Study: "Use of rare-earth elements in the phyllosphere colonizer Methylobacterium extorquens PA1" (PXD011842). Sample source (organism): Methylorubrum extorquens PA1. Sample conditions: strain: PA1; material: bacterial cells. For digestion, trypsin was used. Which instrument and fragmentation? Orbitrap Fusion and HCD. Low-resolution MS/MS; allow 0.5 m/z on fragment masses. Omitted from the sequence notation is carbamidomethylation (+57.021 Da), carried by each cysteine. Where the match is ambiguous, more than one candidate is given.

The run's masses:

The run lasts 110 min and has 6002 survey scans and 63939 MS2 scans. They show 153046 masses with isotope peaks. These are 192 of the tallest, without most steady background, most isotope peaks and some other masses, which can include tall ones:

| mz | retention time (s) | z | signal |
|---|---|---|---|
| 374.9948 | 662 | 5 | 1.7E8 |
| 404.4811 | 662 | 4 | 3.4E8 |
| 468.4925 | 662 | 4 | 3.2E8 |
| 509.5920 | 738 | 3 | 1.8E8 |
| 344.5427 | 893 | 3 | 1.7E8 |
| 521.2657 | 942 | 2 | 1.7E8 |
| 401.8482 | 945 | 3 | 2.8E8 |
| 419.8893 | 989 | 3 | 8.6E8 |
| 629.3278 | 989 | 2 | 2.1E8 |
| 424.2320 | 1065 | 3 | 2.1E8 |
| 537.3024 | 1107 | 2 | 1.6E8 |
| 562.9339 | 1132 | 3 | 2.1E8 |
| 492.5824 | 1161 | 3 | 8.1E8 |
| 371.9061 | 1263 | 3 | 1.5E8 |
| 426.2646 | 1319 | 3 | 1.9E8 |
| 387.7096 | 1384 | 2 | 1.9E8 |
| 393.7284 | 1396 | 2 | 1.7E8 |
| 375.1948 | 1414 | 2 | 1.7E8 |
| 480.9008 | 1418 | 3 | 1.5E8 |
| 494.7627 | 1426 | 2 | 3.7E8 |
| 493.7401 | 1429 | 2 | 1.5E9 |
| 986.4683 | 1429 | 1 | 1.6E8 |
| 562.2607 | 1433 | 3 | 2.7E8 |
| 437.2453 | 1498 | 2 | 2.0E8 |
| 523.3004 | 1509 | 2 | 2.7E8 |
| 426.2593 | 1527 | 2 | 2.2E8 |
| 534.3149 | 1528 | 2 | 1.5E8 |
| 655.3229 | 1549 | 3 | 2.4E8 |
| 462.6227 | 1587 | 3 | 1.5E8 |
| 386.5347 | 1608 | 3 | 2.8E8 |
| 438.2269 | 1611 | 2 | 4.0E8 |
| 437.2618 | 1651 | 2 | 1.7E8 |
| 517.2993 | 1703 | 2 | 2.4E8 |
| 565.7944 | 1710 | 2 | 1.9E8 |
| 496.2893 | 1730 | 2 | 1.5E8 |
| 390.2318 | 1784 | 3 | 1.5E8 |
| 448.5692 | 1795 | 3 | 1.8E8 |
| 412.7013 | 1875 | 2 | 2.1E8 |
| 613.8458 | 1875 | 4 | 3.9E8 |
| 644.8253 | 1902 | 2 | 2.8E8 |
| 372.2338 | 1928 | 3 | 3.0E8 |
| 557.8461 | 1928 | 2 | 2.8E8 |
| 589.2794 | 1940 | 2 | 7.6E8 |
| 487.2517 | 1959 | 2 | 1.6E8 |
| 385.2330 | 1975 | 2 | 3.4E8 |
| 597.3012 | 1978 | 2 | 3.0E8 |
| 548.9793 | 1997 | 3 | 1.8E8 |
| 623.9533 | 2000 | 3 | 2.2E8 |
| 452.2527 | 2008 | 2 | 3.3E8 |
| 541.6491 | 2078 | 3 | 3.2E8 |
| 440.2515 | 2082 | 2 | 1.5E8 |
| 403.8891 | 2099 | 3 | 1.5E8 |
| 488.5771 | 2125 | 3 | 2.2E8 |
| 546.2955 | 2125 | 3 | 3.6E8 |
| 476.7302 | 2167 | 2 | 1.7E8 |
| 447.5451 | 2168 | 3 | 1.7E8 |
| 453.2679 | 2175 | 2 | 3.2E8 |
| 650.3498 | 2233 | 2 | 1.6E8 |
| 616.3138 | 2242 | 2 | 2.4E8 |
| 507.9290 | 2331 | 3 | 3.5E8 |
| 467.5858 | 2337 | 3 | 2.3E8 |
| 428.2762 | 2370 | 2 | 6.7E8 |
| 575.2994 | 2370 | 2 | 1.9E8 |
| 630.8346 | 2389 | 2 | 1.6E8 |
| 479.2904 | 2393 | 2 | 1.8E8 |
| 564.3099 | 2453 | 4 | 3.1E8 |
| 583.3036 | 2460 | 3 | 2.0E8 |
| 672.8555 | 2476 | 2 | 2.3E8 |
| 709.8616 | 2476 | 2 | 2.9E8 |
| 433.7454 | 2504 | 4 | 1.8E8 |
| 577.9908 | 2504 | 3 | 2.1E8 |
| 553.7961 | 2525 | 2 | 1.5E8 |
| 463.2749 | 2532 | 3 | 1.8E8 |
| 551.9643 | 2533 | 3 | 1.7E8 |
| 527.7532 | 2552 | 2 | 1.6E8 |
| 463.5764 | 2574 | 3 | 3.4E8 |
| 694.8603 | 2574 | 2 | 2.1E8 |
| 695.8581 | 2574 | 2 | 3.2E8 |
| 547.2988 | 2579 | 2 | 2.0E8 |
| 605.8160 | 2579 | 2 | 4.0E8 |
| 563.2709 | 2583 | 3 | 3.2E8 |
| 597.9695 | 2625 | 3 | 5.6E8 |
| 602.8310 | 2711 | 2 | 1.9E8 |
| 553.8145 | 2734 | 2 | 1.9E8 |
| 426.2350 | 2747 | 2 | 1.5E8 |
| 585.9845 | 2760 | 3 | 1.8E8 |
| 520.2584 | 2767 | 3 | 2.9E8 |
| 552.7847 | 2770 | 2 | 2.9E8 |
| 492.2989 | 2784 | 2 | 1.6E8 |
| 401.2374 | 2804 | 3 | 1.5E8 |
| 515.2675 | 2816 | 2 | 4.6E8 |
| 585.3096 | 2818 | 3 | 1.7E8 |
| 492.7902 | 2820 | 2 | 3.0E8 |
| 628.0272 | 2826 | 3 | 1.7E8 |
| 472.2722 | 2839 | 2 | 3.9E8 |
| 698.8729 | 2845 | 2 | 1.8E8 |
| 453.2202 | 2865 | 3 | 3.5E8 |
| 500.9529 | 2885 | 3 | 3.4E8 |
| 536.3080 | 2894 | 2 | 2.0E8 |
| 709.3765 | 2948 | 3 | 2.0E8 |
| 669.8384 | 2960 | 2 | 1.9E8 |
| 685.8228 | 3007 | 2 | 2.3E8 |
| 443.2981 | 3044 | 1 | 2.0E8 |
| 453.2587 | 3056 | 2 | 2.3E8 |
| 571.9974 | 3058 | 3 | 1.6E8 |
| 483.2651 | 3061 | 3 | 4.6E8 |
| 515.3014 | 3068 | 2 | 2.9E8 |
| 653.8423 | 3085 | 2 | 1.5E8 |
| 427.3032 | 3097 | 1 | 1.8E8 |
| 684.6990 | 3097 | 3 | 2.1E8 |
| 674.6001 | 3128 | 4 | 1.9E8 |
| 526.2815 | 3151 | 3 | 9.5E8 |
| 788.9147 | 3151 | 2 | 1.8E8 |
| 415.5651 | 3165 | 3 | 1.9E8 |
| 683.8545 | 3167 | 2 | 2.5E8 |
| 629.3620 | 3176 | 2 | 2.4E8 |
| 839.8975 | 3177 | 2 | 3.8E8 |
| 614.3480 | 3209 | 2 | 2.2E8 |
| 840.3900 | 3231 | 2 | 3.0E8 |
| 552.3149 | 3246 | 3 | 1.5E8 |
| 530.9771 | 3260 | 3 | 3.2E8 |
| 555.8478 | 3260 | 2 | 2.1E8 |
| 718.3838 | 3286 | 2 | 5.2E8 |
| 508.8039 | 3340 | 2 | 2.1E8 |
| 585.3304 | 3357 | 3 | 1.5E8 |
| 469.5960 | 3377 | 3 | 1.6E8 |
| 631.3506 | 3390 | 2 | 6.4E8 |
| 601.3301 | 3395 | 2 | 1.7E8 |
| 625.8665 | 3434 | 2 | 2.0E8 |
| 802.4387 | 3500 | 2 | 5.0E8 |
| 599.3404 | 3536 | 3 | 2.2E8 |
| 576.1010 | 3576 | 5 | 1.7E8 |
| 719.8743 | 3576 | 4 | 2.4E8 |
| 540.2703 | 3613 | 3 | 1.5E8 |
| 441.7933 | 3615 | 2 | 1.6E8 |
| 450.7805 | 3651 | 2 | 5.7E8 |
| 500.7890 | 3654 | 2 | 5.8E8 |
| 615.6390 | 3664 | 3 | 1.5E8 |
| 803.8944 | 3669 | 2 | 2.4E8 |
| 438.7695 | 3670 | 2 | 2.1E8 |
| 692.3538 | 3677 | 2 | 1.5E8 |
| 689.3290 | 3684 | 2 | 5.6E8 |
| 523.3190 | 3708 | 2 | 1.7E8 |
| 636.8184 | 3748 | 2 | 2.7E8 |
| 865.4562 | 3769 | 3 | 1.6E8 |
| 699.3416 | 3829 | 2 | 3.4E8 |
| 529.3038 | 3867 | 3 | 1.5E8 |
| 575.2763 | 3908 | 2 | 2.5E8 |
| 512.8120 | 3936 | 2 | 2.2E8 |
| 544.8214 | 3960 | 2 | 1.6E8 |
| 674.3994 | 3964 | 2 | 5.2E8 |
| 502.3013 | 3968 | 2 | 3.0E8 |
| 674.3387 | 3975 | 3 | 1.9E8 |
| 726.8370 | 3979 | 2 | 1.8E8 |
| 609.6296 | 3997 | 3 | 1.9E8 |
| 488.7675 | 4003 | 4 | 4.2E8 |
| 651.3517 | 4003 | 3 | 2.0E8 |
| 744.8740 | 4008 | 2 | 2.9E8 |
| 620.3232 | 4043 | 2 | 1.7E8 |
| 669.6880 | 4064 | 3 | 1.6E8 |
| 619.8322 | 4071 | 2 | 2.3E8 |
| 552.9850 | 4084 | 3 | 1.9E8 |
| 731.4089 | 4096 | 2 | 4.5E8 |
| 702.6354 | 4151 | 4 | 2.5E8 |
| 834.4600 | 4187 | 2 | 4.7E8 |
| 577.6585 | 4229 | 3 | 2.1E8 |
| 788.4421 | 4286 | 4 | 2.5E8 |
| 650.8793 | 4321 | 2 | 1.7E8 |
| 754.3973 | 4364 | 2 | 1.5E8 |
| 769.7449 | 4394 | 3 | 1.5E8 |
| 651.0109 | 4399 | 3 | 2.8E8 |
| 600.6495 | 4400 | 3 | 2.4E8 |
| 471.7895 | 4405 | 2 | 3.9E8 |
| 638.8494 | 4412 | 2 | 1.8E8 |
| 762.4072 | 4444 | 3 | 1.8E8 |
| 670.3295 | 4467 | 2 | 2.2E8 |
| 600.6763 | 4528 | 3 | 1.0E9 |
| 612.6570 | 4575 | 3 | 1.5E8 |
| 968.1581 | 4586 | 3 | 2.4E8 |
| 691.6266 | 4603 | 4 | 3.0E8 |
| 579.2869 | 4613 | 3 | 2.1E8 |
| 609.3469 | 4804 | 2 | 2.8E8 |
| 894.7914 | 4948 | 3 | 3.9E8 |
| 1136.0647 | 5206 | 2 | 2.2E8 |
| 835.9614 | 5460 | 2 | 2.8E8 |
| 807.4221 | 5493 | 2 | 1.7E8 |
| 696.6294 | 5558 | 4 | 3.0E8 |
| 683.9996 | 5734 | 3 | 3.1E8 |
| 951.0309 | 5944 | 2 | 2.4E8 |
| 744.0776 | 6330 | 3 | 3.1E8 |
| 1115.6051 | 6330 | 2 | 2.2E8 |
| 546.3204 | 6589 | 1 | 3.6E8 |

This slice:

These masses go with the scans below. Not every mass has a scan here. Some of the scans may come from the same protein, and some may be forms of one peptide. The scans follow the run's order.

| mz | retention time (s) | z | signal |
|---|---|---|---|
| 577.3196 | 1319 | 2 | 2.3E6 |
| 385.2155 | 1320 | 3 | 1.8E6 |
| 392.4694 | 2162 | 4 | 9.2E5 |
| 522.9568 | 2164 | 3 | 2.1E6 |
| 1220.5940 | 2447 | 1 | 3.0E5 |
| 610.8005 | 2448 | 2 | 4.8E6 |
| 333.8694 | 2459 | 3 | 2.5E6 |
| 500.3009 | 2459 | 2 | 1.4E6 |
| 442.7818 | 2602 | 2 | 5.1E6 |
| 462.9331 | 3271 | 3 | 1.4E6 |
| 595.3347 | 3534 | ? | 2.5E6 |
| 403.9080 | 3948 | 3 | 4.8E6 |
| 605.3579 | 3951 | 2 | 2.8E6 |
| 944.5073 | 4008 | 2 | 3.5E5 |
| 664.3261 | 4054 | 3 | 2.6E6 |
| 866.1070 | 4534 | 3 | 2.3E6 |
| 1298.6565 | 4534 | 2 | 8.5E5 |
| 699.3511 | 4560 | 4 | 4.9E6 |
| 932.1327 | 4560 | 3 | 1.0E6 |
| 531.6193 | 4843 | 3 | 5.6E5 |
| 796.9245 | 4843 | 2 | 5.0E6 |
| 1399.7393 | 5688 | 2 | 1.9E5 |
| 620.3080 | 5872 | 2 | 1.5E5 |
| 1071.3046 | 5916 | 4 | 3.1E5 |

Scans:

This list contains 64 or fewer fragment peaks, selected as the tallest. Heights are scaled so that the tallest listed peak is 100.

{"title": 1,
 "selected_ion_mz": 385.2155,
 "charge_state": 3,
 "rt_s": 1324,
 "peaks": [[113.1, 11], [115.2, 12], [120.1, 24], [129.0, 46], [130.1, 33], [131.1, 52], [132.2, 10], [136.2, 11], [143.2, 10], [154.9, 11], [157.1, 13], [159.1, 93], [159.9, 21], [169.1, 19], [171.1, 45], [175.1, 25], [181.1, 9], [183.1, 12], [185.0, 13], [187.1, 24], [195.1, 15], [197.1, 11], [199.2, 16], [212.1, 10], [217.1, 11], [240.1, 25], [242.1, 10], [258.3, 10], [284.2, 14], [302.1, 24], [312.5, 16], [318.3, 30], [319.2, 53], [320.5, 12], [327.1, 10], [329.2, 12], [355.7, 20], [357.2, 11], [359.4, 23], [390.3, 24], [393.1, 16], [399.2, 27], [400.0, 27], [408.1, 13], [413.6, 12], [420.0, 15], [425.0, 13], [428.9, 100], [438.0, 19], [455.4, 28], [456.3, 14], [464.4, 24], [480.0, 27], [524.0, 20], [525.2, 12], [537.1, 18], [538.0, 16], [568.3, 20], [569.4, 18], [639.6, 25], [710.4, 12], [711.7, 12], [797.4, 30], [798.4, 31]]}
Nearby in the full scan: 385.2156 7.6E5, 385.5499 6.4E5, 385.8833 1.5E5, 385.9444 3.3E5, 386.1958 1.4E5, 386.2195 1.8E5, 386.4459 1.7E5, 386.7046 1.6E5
Peptide candidates:
1. ASVVSAAIHGNK, probability 0.99
Marked peaks: 159.1 = b2+; 131.1 = a2+; 129.0 = y1-H2O+; 797.4 = y8+; 318.3 = y3+; 455.4 = y4+; 399.2 = y8++; 568.3 = y5+; 710.4 = y7+; 357.2 = b4+; 258.3 = b3+ or b6++

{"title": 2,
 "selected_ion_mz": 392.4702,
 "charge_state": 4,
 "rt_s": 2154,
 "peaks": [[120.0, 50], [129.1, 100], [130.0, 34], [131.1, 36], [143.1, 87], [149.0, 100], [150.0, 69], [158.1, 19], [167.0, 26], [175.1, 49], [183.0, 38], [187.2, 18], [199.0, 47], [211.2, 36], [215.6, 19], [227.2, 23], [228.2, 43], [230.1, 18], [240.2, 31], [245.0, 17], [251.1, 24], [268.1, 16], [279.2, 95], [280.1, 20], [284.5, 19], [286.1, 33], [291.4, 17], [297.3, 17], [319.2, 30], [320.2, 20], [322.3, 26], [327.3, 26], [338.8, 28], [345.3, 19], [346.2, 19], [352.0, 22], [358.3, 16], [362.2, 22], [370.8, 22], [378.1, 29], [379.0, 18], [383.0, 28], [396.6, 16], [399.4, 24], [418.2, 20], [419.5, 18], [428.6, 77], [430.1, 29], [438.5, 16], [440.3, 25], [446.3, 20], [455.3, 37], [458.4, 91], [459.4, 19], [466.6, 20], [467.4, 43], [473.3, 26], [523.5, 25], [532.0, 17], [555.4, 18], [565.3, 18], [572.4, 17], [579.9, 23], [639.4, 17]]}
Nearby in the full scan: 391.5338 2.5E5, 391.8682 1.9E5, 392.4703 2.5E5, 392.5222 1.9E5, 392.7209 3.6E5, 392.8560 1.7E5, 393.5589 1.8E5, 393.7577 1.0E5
Against scan 1, this peptide measures about 413.23 Da heavier. The peaks in common include scan 1's y4+ and y8++. Shifted by that mass: that scan's b2+ to 572.4 (b6+ here).
Peptide candidates:
1. GLDKASVVSAAIHGNK, probability 0.99
Marked peaks: 129.1 = y1-H2O+; 143.1 = a2+; 455.3 = y4+; 286.1 = b3+; 399.4 = y8++; 639.4 = y6+; 572.4 = b6+; 268.1 = b3-H2O+

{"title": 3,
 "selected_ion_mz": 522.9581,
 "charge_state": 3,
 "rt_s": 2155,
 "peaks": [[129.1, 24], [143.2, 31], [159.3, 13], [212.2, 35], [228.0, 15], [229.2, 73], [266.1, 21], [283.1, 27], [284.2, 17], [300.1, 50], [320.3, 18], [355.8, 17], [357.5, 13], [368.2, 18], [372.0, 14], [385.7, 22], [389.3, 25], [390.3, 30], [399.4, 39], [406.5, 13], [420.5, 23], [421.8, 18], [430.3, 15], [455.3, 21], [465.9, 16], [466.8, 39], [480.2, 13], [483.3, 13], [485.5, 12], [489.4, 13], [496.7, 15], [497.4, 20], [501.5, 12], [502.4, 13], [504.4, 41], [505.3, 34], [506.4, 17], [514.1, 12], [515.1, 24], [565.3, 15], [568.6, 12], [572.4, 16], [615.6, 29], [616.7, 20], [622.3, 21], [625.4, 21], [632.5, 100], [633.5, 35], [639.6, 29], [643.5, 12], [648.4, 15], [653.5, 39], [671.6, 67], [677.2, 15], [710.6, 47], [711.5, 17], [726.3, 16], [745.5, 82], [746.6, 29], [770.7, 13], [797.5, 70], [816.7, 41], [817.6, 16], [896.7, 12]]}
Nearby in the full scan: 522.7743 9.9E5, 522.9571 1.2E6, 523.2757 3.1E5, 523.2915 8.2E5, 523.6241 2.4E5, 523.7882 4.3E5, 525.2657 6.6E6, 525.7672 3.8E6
Same neutral mass as scan 2, at another charge and at about the same time. The peaks in common include scan 2's b6+, y4+, y6+ and y8++.
Peptide candidates:
1. GLDKASVVSAAIHGNK, probability 0.99
Marked peaks: 797.5 = y8+; 671.6 = b7+; 710.6 = y7+; 504.4 = y15+++; 399.4 = y8++; 143.2 = a2+; 639.6 = y6+; 625.4 = b13++; 455.3 = y4+; 711.5 = y7+ 13C; 572.4 = b6+; 770.7 = b8+; 485.5 = b5+; 568.6 = y5+ or y12-H2O++; 896.7 = y9+

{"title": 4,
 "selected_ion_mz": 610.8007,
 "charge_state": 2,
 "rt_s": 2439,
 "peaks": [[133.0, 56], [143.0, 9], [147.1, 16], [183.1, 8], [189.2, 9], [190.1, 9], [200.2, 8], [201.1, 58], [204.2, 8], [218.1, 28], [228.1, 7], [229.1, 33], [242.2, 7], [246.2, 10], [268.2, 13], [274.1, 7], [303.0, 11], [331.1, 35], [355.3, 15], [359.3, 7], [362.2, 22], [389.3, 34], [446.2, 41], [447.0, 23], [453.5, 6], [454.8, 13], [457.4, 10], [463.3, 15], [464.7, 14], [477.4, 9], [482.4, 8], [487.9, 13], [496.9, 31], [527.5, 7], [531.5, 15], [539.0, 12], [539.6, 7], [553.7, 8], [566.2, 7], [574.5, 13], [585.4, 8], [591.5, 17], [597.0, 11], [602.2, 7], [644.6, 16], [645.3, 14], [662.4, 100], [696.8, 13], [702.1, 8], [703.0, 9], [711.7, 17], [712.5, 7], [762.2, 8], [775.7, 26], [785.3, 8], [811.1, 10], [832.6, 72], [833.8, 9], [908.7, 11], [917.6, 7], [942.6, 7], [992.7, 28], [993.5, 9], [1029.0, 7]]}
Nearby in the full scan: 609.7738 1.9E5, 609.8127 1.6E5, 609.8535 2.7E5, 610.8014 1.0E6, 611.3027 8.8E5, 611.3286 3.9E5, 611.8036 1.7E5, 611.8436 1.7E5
Peptide candidates:
1. DLCGIAQTGTGK, probability 0.99
Marked peaks: 662.4 = y7+; 832.6 = y9+; 201.1 = a2+; 446.2 = b4+; 389.3 = b3+; 229.1 = b2+; 496.9 = y10++; 992.7 = y10+; 775.7 = y8+; 362.2 = y4+; 591.5 = y6+; 147.1 = y1+; 531.5 = a5+; 463.3 = y5+; 833.8 = y9+ 13C; 993.5 = y10+ 13C; 204.2 = y2+; 553.7 = y11++

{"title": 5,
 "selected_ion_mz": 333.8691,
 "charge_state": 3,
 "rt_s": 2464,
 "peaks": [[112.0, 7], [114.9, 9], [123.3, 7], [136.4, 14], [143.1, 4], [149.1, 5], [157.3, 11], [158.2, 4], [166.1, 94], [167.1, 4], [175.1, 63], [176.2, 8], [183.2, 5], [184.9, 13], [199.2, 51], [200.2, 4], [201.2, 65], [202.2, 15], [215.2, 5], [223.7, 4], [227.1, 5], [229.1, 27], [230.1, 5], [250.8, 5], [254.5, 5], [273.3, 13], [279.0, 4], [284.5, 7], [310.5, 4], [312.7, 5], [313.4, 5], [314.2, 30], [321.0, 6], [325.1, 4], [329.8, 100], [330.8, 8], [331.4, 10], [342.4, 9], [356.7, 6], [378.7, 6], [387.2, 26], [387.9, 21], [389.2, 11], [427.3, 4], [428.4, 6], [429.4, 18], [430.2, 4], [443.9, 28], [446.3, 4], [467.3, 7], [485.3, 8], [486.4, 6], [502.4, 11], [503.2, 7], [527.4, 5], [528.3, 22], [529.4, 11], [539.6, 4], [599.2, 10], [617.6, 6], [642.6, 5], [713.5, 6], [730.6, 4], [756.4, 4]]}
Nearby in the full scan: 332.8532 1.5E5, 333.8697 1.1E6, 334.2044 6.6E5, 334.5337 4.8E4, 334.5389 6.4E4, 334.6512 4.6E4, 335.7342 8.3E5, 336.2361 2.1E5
Peptide candidates:
1. LIDLVDRR, probability 0.99
Marked peaks: 329.8 = y5++; 166.1 = y2++; 175.1 = y1+; 199.2 = a2+; 314.2 = y2-NH3+ or a3+; 443.9 = y7++; 387.2 = y6++; 429.4 = y3-NH3+; 273.3 = y4++; 331.4 = y2+; 342.4 = b3+; 428.4 = y3-H2O+; 430.2 = y3-NH3+ 13C; 446.3 = y3+

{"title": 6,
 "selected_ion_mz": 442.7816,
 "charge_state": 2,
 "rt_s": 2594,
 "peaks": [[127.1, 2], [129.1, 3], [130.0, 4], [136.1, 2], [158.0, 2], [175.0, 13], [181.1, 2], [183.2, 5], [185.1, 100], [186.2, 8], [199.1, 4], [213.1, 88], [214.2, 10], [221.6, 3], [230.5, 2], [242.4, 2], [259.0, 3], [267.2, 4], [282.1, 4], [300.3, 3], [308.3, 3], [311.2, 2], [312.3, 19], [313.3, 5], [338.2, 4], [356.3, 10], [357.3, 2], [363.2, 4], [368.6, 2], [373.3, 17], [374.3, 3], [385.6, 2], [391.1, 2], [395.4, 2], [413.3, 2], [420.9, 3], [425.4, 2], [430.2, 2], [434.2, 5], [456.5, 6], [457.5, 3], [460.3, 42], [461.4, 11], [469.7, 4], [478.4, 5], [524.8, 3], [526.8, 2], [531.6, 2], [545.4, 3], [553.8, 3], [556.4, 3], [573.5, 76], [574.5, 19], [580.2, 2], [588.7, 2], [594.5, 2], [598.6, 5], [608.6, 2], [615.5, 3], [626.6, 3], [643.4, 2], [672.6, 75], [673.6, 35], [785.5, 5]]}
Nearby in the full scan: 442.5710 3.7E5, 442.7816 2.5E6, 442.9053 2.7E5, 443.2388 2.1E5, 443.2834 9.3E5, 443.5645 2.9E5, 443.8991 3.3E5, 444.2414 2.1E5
Peptide candidates:
1. VLVLSPTR, probability 0.95
Marked peaks: 185.1 = a2+; 213.1 = b2+; 573.5 = y5+; 672.6 = y6+; 460.3 = y4+; 673.6 = y6+ 13C; 574.5 = y5+ 13C; 312.3 = b3+; 373.3 = y3+; 175.0 = y1+; 461.4 = y4+ 13C; 356.3 = y3-NH3+; 785.5 = y7+; 556.4 = y5-NH3+; 374.3 = y3+ 13C; 425.4 = b4+; 357.3 = y3-NH3+ 13C

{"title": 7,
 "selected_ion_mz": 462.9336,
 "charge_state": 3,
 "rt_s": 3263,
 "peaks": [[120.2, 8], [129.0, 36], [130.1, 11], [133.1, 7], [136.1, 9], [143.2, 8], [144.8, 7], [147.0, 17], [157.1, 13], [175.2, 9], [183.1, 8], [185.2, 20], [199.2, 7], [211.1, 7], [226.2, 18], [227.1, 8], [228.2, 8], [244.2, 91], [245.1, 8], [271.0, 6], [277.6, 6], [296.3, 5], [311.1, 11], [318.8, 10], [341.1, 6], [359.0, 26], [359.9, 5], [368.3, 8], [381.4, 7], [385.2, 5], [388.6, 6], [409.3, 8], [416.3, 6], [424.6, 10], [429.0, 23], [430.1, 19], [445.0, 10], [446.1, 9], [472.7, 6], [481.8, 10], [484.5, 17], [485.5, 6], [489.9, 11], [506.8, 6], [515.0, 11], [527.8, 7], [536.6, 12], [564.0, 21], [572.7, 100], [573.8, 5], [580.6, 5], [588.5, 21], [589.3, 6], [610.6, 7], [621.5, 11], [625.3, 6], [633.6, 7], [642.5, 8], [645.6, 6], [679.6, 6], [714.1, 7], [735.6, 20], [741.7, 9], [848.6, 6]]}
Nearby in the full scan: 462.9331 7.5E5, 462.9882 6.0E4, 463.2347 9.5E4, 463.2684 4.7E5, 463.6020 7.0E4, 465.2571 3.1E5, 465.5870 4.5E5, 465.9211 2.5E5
Peptide candidates:
1. [Gln->pyro-Glu]-QALLNHVLRDPK, probability 0.85
2. something unlisted, probability 0.15
Marked peaks: 572.7 = b10++; 244.2 = y2+; 129.0 = y1-H2O+; 359.0 = y3+; 147.0 = y1+; 489.9 = y8++; 515.0 = y4+ or b9++; 409.3 = b4+; 341.1 = y3-H2O+; 359.9 = y3+ 13C

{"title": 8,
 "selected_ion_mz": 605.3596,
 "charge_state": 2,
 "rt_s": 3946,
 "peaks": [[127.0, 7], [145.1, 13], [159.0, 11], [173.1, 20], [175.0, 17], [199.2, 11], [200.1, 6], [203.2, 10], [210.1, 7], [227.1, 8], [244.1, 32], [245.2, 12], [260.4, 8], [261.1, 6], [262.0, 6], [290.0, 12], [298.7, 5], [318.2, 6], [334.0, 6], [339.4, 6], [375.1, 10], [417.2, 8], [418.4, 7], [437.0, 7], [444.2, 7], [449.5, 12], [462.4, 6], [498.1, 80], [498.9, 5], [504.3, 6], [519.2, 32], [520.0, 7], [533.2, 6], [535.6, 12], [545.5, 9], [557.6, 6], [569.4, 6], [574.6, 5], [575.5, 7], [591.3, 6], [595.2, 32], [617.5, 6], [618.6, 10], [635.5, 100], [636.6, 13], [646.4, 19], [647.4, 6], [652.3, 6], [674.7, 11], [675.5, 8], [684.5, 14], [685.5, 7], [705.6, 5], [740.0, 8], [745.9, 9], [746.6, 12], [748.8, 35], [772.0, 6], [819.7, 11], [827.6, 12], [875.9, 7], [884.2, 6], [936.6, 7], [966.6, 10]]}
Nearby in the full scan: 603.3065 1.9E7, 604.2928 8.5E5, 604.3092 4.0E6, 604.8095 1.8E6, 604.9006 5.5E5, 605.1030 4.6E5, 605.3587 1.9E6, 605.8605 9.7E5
Peptide candidates:
1. TAAFALPILHR, probability 0.99
Marked peaks: 635.5 = y5+; 748.8 = y6+; 519.2 = y9++; 244.1 = b3+; 173.1 = b2+; 175.0 = y1+; 636.6 = y5+ 13C; 145.1 = a2+; 819.7 = y7+; 966.6 = y8+; 375.1 = y6++; 444.2 = b5-H2O+; 575.5 = b6+; 462.4 = b5+

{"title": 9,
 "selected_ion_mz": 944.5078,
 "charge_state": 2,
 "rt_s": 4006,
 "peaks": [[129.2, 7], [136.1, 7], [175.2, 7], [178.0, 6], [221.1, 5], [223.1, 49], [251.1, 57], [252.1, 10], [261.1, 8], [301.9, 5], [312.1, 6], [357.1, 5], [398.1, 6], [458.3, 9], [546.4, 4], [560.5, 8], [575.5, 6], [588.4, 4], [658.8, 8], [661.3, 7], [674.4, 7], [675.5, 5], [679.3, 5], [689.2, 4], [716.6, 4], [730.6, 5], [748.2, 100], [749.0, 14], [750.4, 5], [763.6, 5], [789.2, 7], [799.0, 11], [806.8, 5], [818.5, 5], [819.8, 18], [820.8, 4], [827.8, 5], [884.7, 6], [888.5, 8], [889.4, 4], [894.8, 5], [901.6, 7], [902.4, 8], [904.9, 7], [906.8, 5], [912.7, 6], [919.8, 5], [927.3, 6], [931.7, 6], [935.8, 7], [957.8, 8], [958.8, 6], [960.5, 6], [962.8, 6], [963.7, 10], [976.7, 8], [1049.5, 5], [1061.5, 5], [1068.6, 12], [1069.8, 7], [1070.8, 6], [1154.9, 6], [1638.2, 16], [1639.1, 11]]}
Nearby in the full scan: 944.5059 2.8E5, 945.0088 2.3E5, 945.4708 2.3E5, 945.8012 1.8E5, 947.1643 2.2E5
Peptide candidates:
1. HLPYTNTVVFGGVNITR, probability 0.98
Marked peaks: 251.1 = b2+; 223.1 = a2+; 819.8 = y15++; 1638.2 = y15+; 1639.1 = y15+ 13C; 175.2 = y1+; 136.1 = imm. Y; 1061.5 = y10+; 716.6 = y7+

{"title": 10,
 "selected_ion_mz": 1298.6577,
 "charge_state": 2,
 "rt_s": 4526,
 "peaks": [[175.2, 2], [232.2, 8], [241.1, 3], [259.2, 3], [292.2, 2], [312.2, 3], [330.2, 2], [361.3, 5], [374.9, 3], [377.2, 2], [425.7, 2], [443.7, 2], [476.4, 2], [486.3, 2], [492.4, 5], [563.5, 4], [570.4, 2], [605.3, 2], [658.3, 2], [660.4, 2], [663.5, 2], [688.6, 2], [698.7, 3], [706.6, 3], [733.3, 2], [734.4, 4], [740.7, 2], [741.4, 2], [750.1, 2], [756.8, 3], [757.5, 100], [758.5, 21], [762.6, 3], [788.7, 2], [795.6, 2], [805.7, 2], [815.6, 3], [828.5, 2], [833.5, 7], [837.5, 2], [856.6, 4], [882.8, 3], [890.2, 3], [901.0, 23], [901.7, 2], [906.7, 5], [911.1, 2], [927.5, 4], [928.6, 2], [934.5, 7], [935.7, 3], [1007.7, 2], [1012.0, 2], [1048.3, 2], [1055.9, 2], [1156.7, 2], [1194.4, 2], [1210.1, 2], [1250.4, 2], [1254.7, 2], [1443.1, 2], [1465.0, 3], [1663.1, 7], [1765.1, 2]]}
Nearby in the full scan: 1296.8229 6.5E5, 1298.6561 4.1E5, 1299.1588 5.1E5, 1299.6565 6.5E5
Peptide candidates:
1. ALEEAGYVTPTPIQAQAVPPAMEGR, probability 0.99
Marked peaks: 757.5 = y7+; 758.5 = y7+ 13C; 232.2 = y2+; 833.5 = b8+; 934.5 = b9+; 1663.1 = y16+; 906.7 = a9+; 492.4 = y4+; 361.3 = y3+; 734.4 = b7+; 927.5 = y9+; 563.5 = y5+; 856.6 = y8+; 882.8 = y17++; 815.6 = b8-H2O+; 1465.0 = y14+; 1254.7 = y12+; 928.6 = y9+ 13C; 660.4 = y6+; 805.7 = a8+; 175.2 = y1+

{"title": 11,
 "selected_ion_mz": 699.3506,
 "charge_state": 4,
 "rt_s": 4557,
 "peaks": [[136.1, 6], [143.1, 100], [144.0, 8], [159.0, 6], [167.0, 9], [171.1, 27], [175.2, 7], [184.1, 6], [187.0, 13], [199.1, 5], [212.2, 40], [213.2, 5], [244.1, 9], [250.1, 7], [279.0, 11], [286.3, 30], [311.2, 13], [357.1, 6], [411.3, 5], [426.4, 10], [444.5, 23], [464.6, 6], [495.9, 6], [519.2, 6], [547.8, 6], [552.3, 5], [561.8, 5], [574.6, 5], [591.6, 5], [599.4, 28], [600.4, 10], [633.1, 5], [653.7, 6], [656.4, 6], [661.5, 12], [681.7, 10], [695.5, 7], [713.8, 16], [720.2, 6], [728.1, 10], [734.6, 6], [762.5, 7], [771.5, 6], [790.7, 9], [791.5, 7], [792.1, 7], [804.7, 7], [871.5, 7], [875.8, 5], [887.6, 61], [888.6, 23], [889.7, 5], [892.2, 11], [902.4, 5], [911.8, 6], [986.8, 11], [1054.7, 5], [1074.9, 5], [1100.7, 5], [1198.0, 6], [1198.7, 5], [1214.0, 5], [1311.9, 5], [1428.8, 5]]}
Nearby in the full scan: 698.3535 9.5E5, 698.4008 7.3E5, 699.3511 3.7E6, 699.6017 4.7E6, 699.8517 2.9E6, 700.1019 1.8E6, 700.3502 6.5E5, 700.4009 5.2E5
Peptide candidates:
1. GIDVDGVTHVVNYDLPNVPESYVHR, probability 0.99
Marked peaks: 143.1 = a2+; 887.6 = y7+; 286.3 = b3+; 599.4 = y10++; 171.1 = b2+; 444.5 = y7++; 888.6 = y7+ 13C; 713.8 = y12++ or y18+++; 661.5 = y5+; 986.8 = y8+; 790.7 = y6+ or b15-H2O++; 175.2 = y1+; 656.4 = b7+; 136.1 = imm. Y; 411.3 = y3+; 574.6 = y4+; 1100.7 = y9+; 1074.9 = b11-H2O+

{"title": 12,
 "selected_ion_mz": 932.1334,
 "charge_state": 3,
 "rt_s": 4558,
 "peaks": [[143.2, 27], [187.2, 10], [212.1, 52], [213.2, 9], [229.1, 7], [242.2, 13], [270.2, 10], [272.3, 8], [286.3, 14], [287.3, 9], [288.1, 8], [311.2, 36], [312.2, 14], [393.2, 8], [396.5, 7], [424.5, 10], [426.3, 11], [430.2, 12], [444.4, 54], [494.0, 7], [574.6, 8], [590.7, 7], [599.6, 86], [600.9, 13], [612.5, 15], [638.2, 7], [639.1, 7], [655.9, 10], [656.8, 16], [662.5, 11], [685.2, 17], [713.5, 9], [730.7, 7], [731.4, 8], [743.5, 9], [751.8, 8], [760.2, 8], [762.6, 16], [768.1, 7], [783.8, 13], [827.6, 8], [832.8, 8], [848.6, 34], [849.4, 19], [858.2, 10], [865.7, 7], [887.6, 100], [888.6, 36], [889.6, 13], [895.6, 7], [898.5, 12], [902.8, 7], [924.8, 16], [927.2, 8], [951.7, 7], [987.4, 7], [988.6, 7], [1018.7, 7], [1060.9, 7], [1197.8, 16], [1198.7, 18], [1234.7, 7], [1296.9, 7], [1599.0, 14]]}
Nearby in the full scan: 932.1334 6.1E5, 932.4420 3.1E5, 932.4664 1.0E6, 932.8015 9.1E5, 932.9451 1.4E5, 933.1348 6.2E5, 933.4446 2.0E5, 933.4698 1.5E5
The same neutral mass as scan 11, at another charge and at about the same time. The peaks in common include that scan's b3+, y4+, y7+, y7++ and y10++.
Peptide candidates:
1. GIDVDGVTHVVNYDLPNVPESYVHR, probability 0.90
Marked peaks: 887.6 = y7+; 599.6 = y10++; 444.4 = y7++; 888.6 = y7+ 13C; 143.2 = a2+; 1197.8 = y10+; 286.3 = b3+; 655.9 = y11++; 713.5 = y12++; 574.6 = y4+; 494.0 = y8++

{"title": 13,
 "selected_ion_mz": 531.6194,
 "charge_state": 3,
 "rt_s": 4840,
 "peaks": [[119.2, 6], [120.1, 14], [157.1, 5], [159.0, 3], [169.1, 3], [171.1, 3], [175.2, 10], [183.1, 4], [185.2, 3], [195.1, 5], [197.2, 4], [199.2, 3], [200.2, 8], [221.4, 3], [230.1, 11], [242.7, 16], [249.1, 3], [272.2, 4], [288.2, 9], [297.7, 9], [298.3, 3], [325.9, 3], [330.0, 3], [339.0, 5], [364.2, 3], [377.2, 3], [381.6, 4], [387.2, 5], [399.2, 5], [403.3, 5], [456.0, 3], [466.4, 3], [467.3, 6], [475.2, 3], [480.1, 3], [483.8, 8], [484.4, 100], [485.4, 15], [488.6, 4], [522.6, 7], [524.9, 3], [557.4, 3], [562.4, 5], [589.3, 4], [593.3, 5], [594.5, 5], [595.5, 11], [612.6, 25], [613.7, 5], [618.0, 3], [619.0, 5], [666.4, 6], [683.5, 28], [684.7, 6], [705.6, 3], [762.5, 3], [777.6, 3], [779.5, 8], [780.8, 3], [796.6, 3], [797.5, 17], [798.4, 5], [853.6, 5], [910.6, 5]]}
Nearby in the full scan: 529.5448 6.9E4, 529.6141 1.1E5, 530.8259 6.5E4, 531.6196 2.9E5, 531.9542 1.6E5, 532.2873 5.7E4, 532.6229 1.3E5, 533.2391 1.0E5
Peptide candidates:
1. TQFTDFGLAQPVLR, probability 0.99
Marked peaks: 484.4 = y4+; 683.5 = y6+; 612.6 = y5+; 797.5 = b7+; 242.7 = y4++; 485.4 = y4+ 13C; 120.1 = imm. F; 230.1 = b2+; 175.2 = y1+; 288.2 = y2+; 467.3 = y4-NH3+; 666.4 = y6-NH3+; 684.7 = y6+ 13C; 593.3 = b5+; 798.4 = b7+ 13C; 853.6 = y8+; 910.6 = b8+; 613.7 = y5+ 13C; 466.4 = y4-H2O+; 377.2 = b3+; 796.6 = y7+

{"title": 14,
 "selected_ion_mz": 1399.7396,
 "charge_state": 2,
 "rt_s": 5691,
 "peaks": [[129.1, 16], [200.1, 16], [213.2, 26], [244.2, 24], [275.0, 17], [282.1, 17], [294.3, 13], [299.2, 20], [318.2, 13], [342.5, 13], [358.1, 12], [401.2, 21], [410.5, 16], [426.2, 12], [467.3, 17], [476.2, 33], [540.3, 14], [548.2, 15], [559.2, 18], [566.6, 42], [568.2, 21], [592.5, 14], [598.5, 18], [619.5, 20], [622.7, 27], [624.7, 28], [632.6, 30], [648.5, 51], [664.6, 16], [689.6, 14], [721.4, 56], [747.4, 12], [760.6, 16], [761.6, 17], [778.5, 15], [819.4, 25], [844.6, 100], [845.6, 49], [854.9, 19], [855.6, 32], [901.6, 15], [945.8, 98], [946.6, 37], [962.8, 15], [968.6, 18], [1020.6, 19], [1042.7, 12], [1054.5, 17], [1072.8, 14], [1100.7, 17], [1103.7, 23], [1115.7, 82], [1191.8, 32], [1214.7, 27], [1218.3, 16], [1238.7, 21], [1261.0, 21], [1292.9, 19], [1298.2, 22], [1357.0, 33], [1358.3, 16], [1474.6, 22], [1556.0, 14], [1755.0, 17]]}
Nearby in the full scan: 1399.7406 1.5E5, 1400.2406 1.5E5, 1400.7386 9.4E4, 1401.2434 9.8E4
Peptide candidates:
1. NIAGLADQYLSNPVQVAVTPVATTAER, probability 0.99
Marked peaks: 844.6 = y8+; 945.8 = y9+; 1115.7 = y11+; 721.4 = y14++; 648.5 = y6+; 845.6 = y8+ 13C; 476.2 = y4+; 1214.7 = y12+; 1261.0 = b12+; 299.2 = b3+; 1755.0 = b17+; 1072.8 = y20++; 540.3 = b6+; 747.4 = y7+; 1042.7 = b10-NH3+

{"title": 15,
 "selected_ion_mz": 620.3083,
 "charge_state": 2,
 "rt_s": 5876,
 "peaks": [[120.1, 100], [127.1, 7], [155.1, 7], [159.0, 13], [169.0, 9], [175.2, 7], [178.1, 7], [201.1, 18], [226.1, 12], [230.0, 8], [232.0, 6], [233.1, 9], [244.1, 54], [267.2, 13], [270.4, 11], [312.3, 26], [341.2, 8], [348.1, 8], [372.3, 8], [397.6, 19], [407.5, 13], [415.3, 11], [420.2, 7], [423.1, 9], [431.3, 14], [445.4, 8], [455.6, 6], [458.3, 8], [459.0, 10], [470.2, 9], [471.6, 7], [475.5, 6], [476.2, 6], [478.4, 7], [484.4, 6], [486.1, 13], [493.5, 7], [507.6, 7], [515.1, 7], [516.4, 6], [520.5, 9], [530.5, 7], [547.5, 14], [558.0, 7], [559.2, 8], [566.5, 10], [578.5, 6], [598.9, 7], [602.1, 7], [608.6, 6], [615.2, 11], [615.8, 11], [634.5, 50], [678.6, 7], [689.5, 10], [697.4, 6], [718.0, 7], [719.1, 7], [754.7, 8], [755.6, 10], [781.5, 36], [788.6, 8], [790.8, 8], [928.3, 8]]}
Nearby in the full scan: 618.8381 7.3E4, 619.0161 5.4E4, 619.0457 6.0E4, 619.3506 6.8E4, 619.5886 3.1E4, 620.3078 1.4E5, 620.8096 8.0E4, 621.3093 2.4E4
Peptide candidates:
1. [Gln->pyro-Glu]-QSLFFSATMPK, probability 0.99
Marked peaks: 120.1 = imm. F; 244.1 = y2+; 634.5 = y6+; 781.5 = y7+; 312.3 = b3+; 431.3 = a4+; 547.5 = y5+; 226.1 = y2-H2O+; 458.3 = y4-H2O+; 476.2 = y4+

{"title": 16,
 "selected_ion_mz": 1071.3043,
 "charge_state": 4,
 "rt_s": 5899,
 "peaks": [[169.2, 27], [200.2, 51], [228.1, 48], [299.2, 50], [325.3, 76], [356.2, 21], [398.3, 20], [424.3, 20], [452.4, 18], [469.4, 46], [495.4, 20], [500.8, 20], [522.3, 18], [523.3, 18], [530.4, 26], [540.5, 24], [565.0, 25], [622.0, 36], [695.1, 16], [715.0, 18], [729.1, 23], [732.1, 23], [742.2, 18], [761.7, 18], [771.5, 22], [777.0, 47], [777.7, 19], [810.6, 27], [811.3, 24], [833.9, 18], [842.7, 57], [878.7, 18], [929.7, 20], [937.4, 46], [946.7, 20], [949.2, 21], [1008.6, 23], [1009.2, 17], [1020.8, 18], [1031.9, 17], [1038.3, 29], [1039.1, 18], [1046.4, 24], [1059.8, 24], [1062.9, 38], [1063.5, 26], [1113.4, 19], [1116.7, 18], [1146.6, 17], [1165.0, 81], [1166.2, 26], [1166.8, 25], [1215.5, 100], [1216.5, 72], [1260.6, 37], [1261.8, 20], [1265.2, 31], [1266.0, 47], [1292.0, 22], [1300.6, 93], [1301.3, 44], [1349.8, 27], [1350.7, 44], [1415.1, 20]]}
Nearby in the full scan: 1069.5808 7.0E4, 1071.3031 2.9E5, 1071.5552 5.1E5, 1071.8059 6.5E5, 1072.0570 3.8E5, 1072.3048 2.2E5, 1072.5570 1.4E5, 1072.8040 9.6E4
Relative to scan 14, the neutral mass is about 1483.72 Da heavier. Shared peaks include scan 14's b3+, b6+ and b12+.
Peptide candidates:
1. NIAGLADQYLSNPVQVAVTPVATTAERVDQQVIFCHTGAK, probability 0.90
Marked peaks: 1215.5 = y22++; 1300.6 = y24++; 1165.0 = y21++; 200.2 = a2+ or y2-H2O+; 299.2 = b3+; 228.1 = b2+; 777.0 = y21+++; 469.4 = b5+; 1260.6 = b12+; 1349.8 = y25++; 810.6 = y22+++; 1046.4 = y29+++; 1059.8 = b10+; 540.5 = b6+; 729.1 = b14++; 356.2 = b4+; 946.7 = b9+; 495.4 = y5-H2O+; 1261.8 = b12+ 13C; 522.3 = b6-H2O+; 1146.6 = b11+

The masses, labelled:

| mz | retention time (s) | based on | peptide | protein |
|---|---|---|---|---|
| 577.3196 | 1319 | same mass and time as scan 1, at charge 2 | ASVVSAAIHGNK | DEAD-box ATP-dependent RNA helicase RhpA (B7KPP7) |
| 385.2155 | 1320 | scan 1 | ASVVSAAIHGNK | DEAD-box ATP-dependent RNA helicase RhpA (B7KPP7) |
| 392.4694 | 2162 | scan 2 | GLDKASVVSAAIHGNK | DEAD-box ATP-dependent RNA helicase RhpA (B7KPP7) |
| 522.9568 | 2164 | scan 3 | GLDKASVVSAAIHGNK | DEAD-box ATP-dependent RNA helicase RhpA (B7KPP7) |
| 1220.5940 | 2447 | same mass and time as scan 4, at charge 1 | DLCGIAQTGTGK | DEAD-box ATP-dependent RNA helicase RhpA (B7KPP7) |
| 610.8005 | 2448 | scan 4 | DLCGIAQTGTGK | DEAD-box ATP-dependent RNA helicase RhpA (B7KPP7) |
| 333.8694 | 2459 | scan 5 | LIDLVDRR | DEAD-box ATP-dependent RNA helicase RhpA (B7KPP7) |
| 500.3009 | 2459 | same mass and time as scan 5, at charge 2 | LIDLVDRR | DEAD-box ATP-dependent RNA helicase RhpA (B7KPP7) |
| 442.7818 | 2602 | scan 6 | VLVLSPTR | DEAD-box ATP-dependent RNA helicase RhpA (B7KPP7) |
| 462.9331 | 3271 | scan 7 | [Gln->pyro-Glu]-QALLNHVLRDPK | DEAD-box ATP-dependent RNA helicase RhpA (B7KPP7) |
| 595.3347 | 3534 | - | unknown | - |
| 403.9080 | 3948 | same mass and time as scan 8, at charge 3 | TAAFALPILHR | DEAD-box ATP-dependent RNA helicase RhpA (B7KPP7) |
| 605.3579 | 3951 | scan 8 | TAAFALPILHR | DEAD-box ATP-dependent RNA helicase RhpA (B7KPP7) |
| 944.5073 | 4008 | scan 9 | HLPYTNTVVFGGVNITR | DEAD-box ATP-dependent RNA helicase RhpA (B7KPP7) |
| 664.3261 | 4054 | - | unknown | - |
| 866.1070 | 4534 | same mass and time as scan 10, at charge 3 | ALEEAGYVTPTPIQAQAVPPAMEGR | DEAD-box ATP-dependent RNA helicase RhpA (B7KPP7) |
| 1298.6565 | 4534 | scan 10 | ALEEAGYVTPTPIQAQAVPPAMEGR | DEAD-box ATP-dependent RNA helicase RhpA (B7KPP7) |
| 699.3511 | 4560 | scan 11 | GIDVDGVTHVVNYDLPNVPESYVHR | DEAD-box ATP-dependent RNA helicase RhpA (B7KPP7) |
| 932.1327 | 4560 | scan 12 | GIDVDGVTHVVNYDLPNVPESYVHR | DEAD-box ATP-dependent RNA helicase RhpA (B7KPP7) |
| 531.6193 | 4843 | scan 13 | TQFTDFGLAQPVLR | DEAD-box ATP-dependent RNA helicase RhpA (B7KPP7) |
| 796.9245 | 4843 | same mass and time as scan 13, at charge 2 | TQFTDFGLAQPVLR | DEAD-box ATP-dependent RNA helicase RhpA (B7KPP7) |
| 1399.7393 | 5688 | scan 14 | NIAGLADQYLSNPVQVAVTPVATTAER | DEAD-box ATP-dependent RNA helicase RhpA (B7KPP7) |
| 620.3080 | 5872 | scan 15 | [Gln->pyro-Glu]-QSLFFSATMPK | DEAD-box ATP-dependent RNA helicase RhpA (B7KPP7) |
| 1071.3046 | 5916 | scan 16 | NIAGLADQYLSNPVQVAVTPVATTAERVDQQVIFCHTGAK | DEAD-box ATP-dependent RNA helicase RhpA (B7KPP7) |

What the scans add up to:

- Scans 1, 2, 3, 4, 5, 6, 7, 8, 9, 10, 11, 12, 13, 14, 15 and 16: 14 peptides of DEAD-box ATP-dependent RNA helicase RhpA (Mchl_2794, B7KPP7, Methylorubrum extorquens). These scans cover residues 2-63, 78-85, 101-117, 136-143, 182-244, 264-279 and 308-332 of its 510 residues.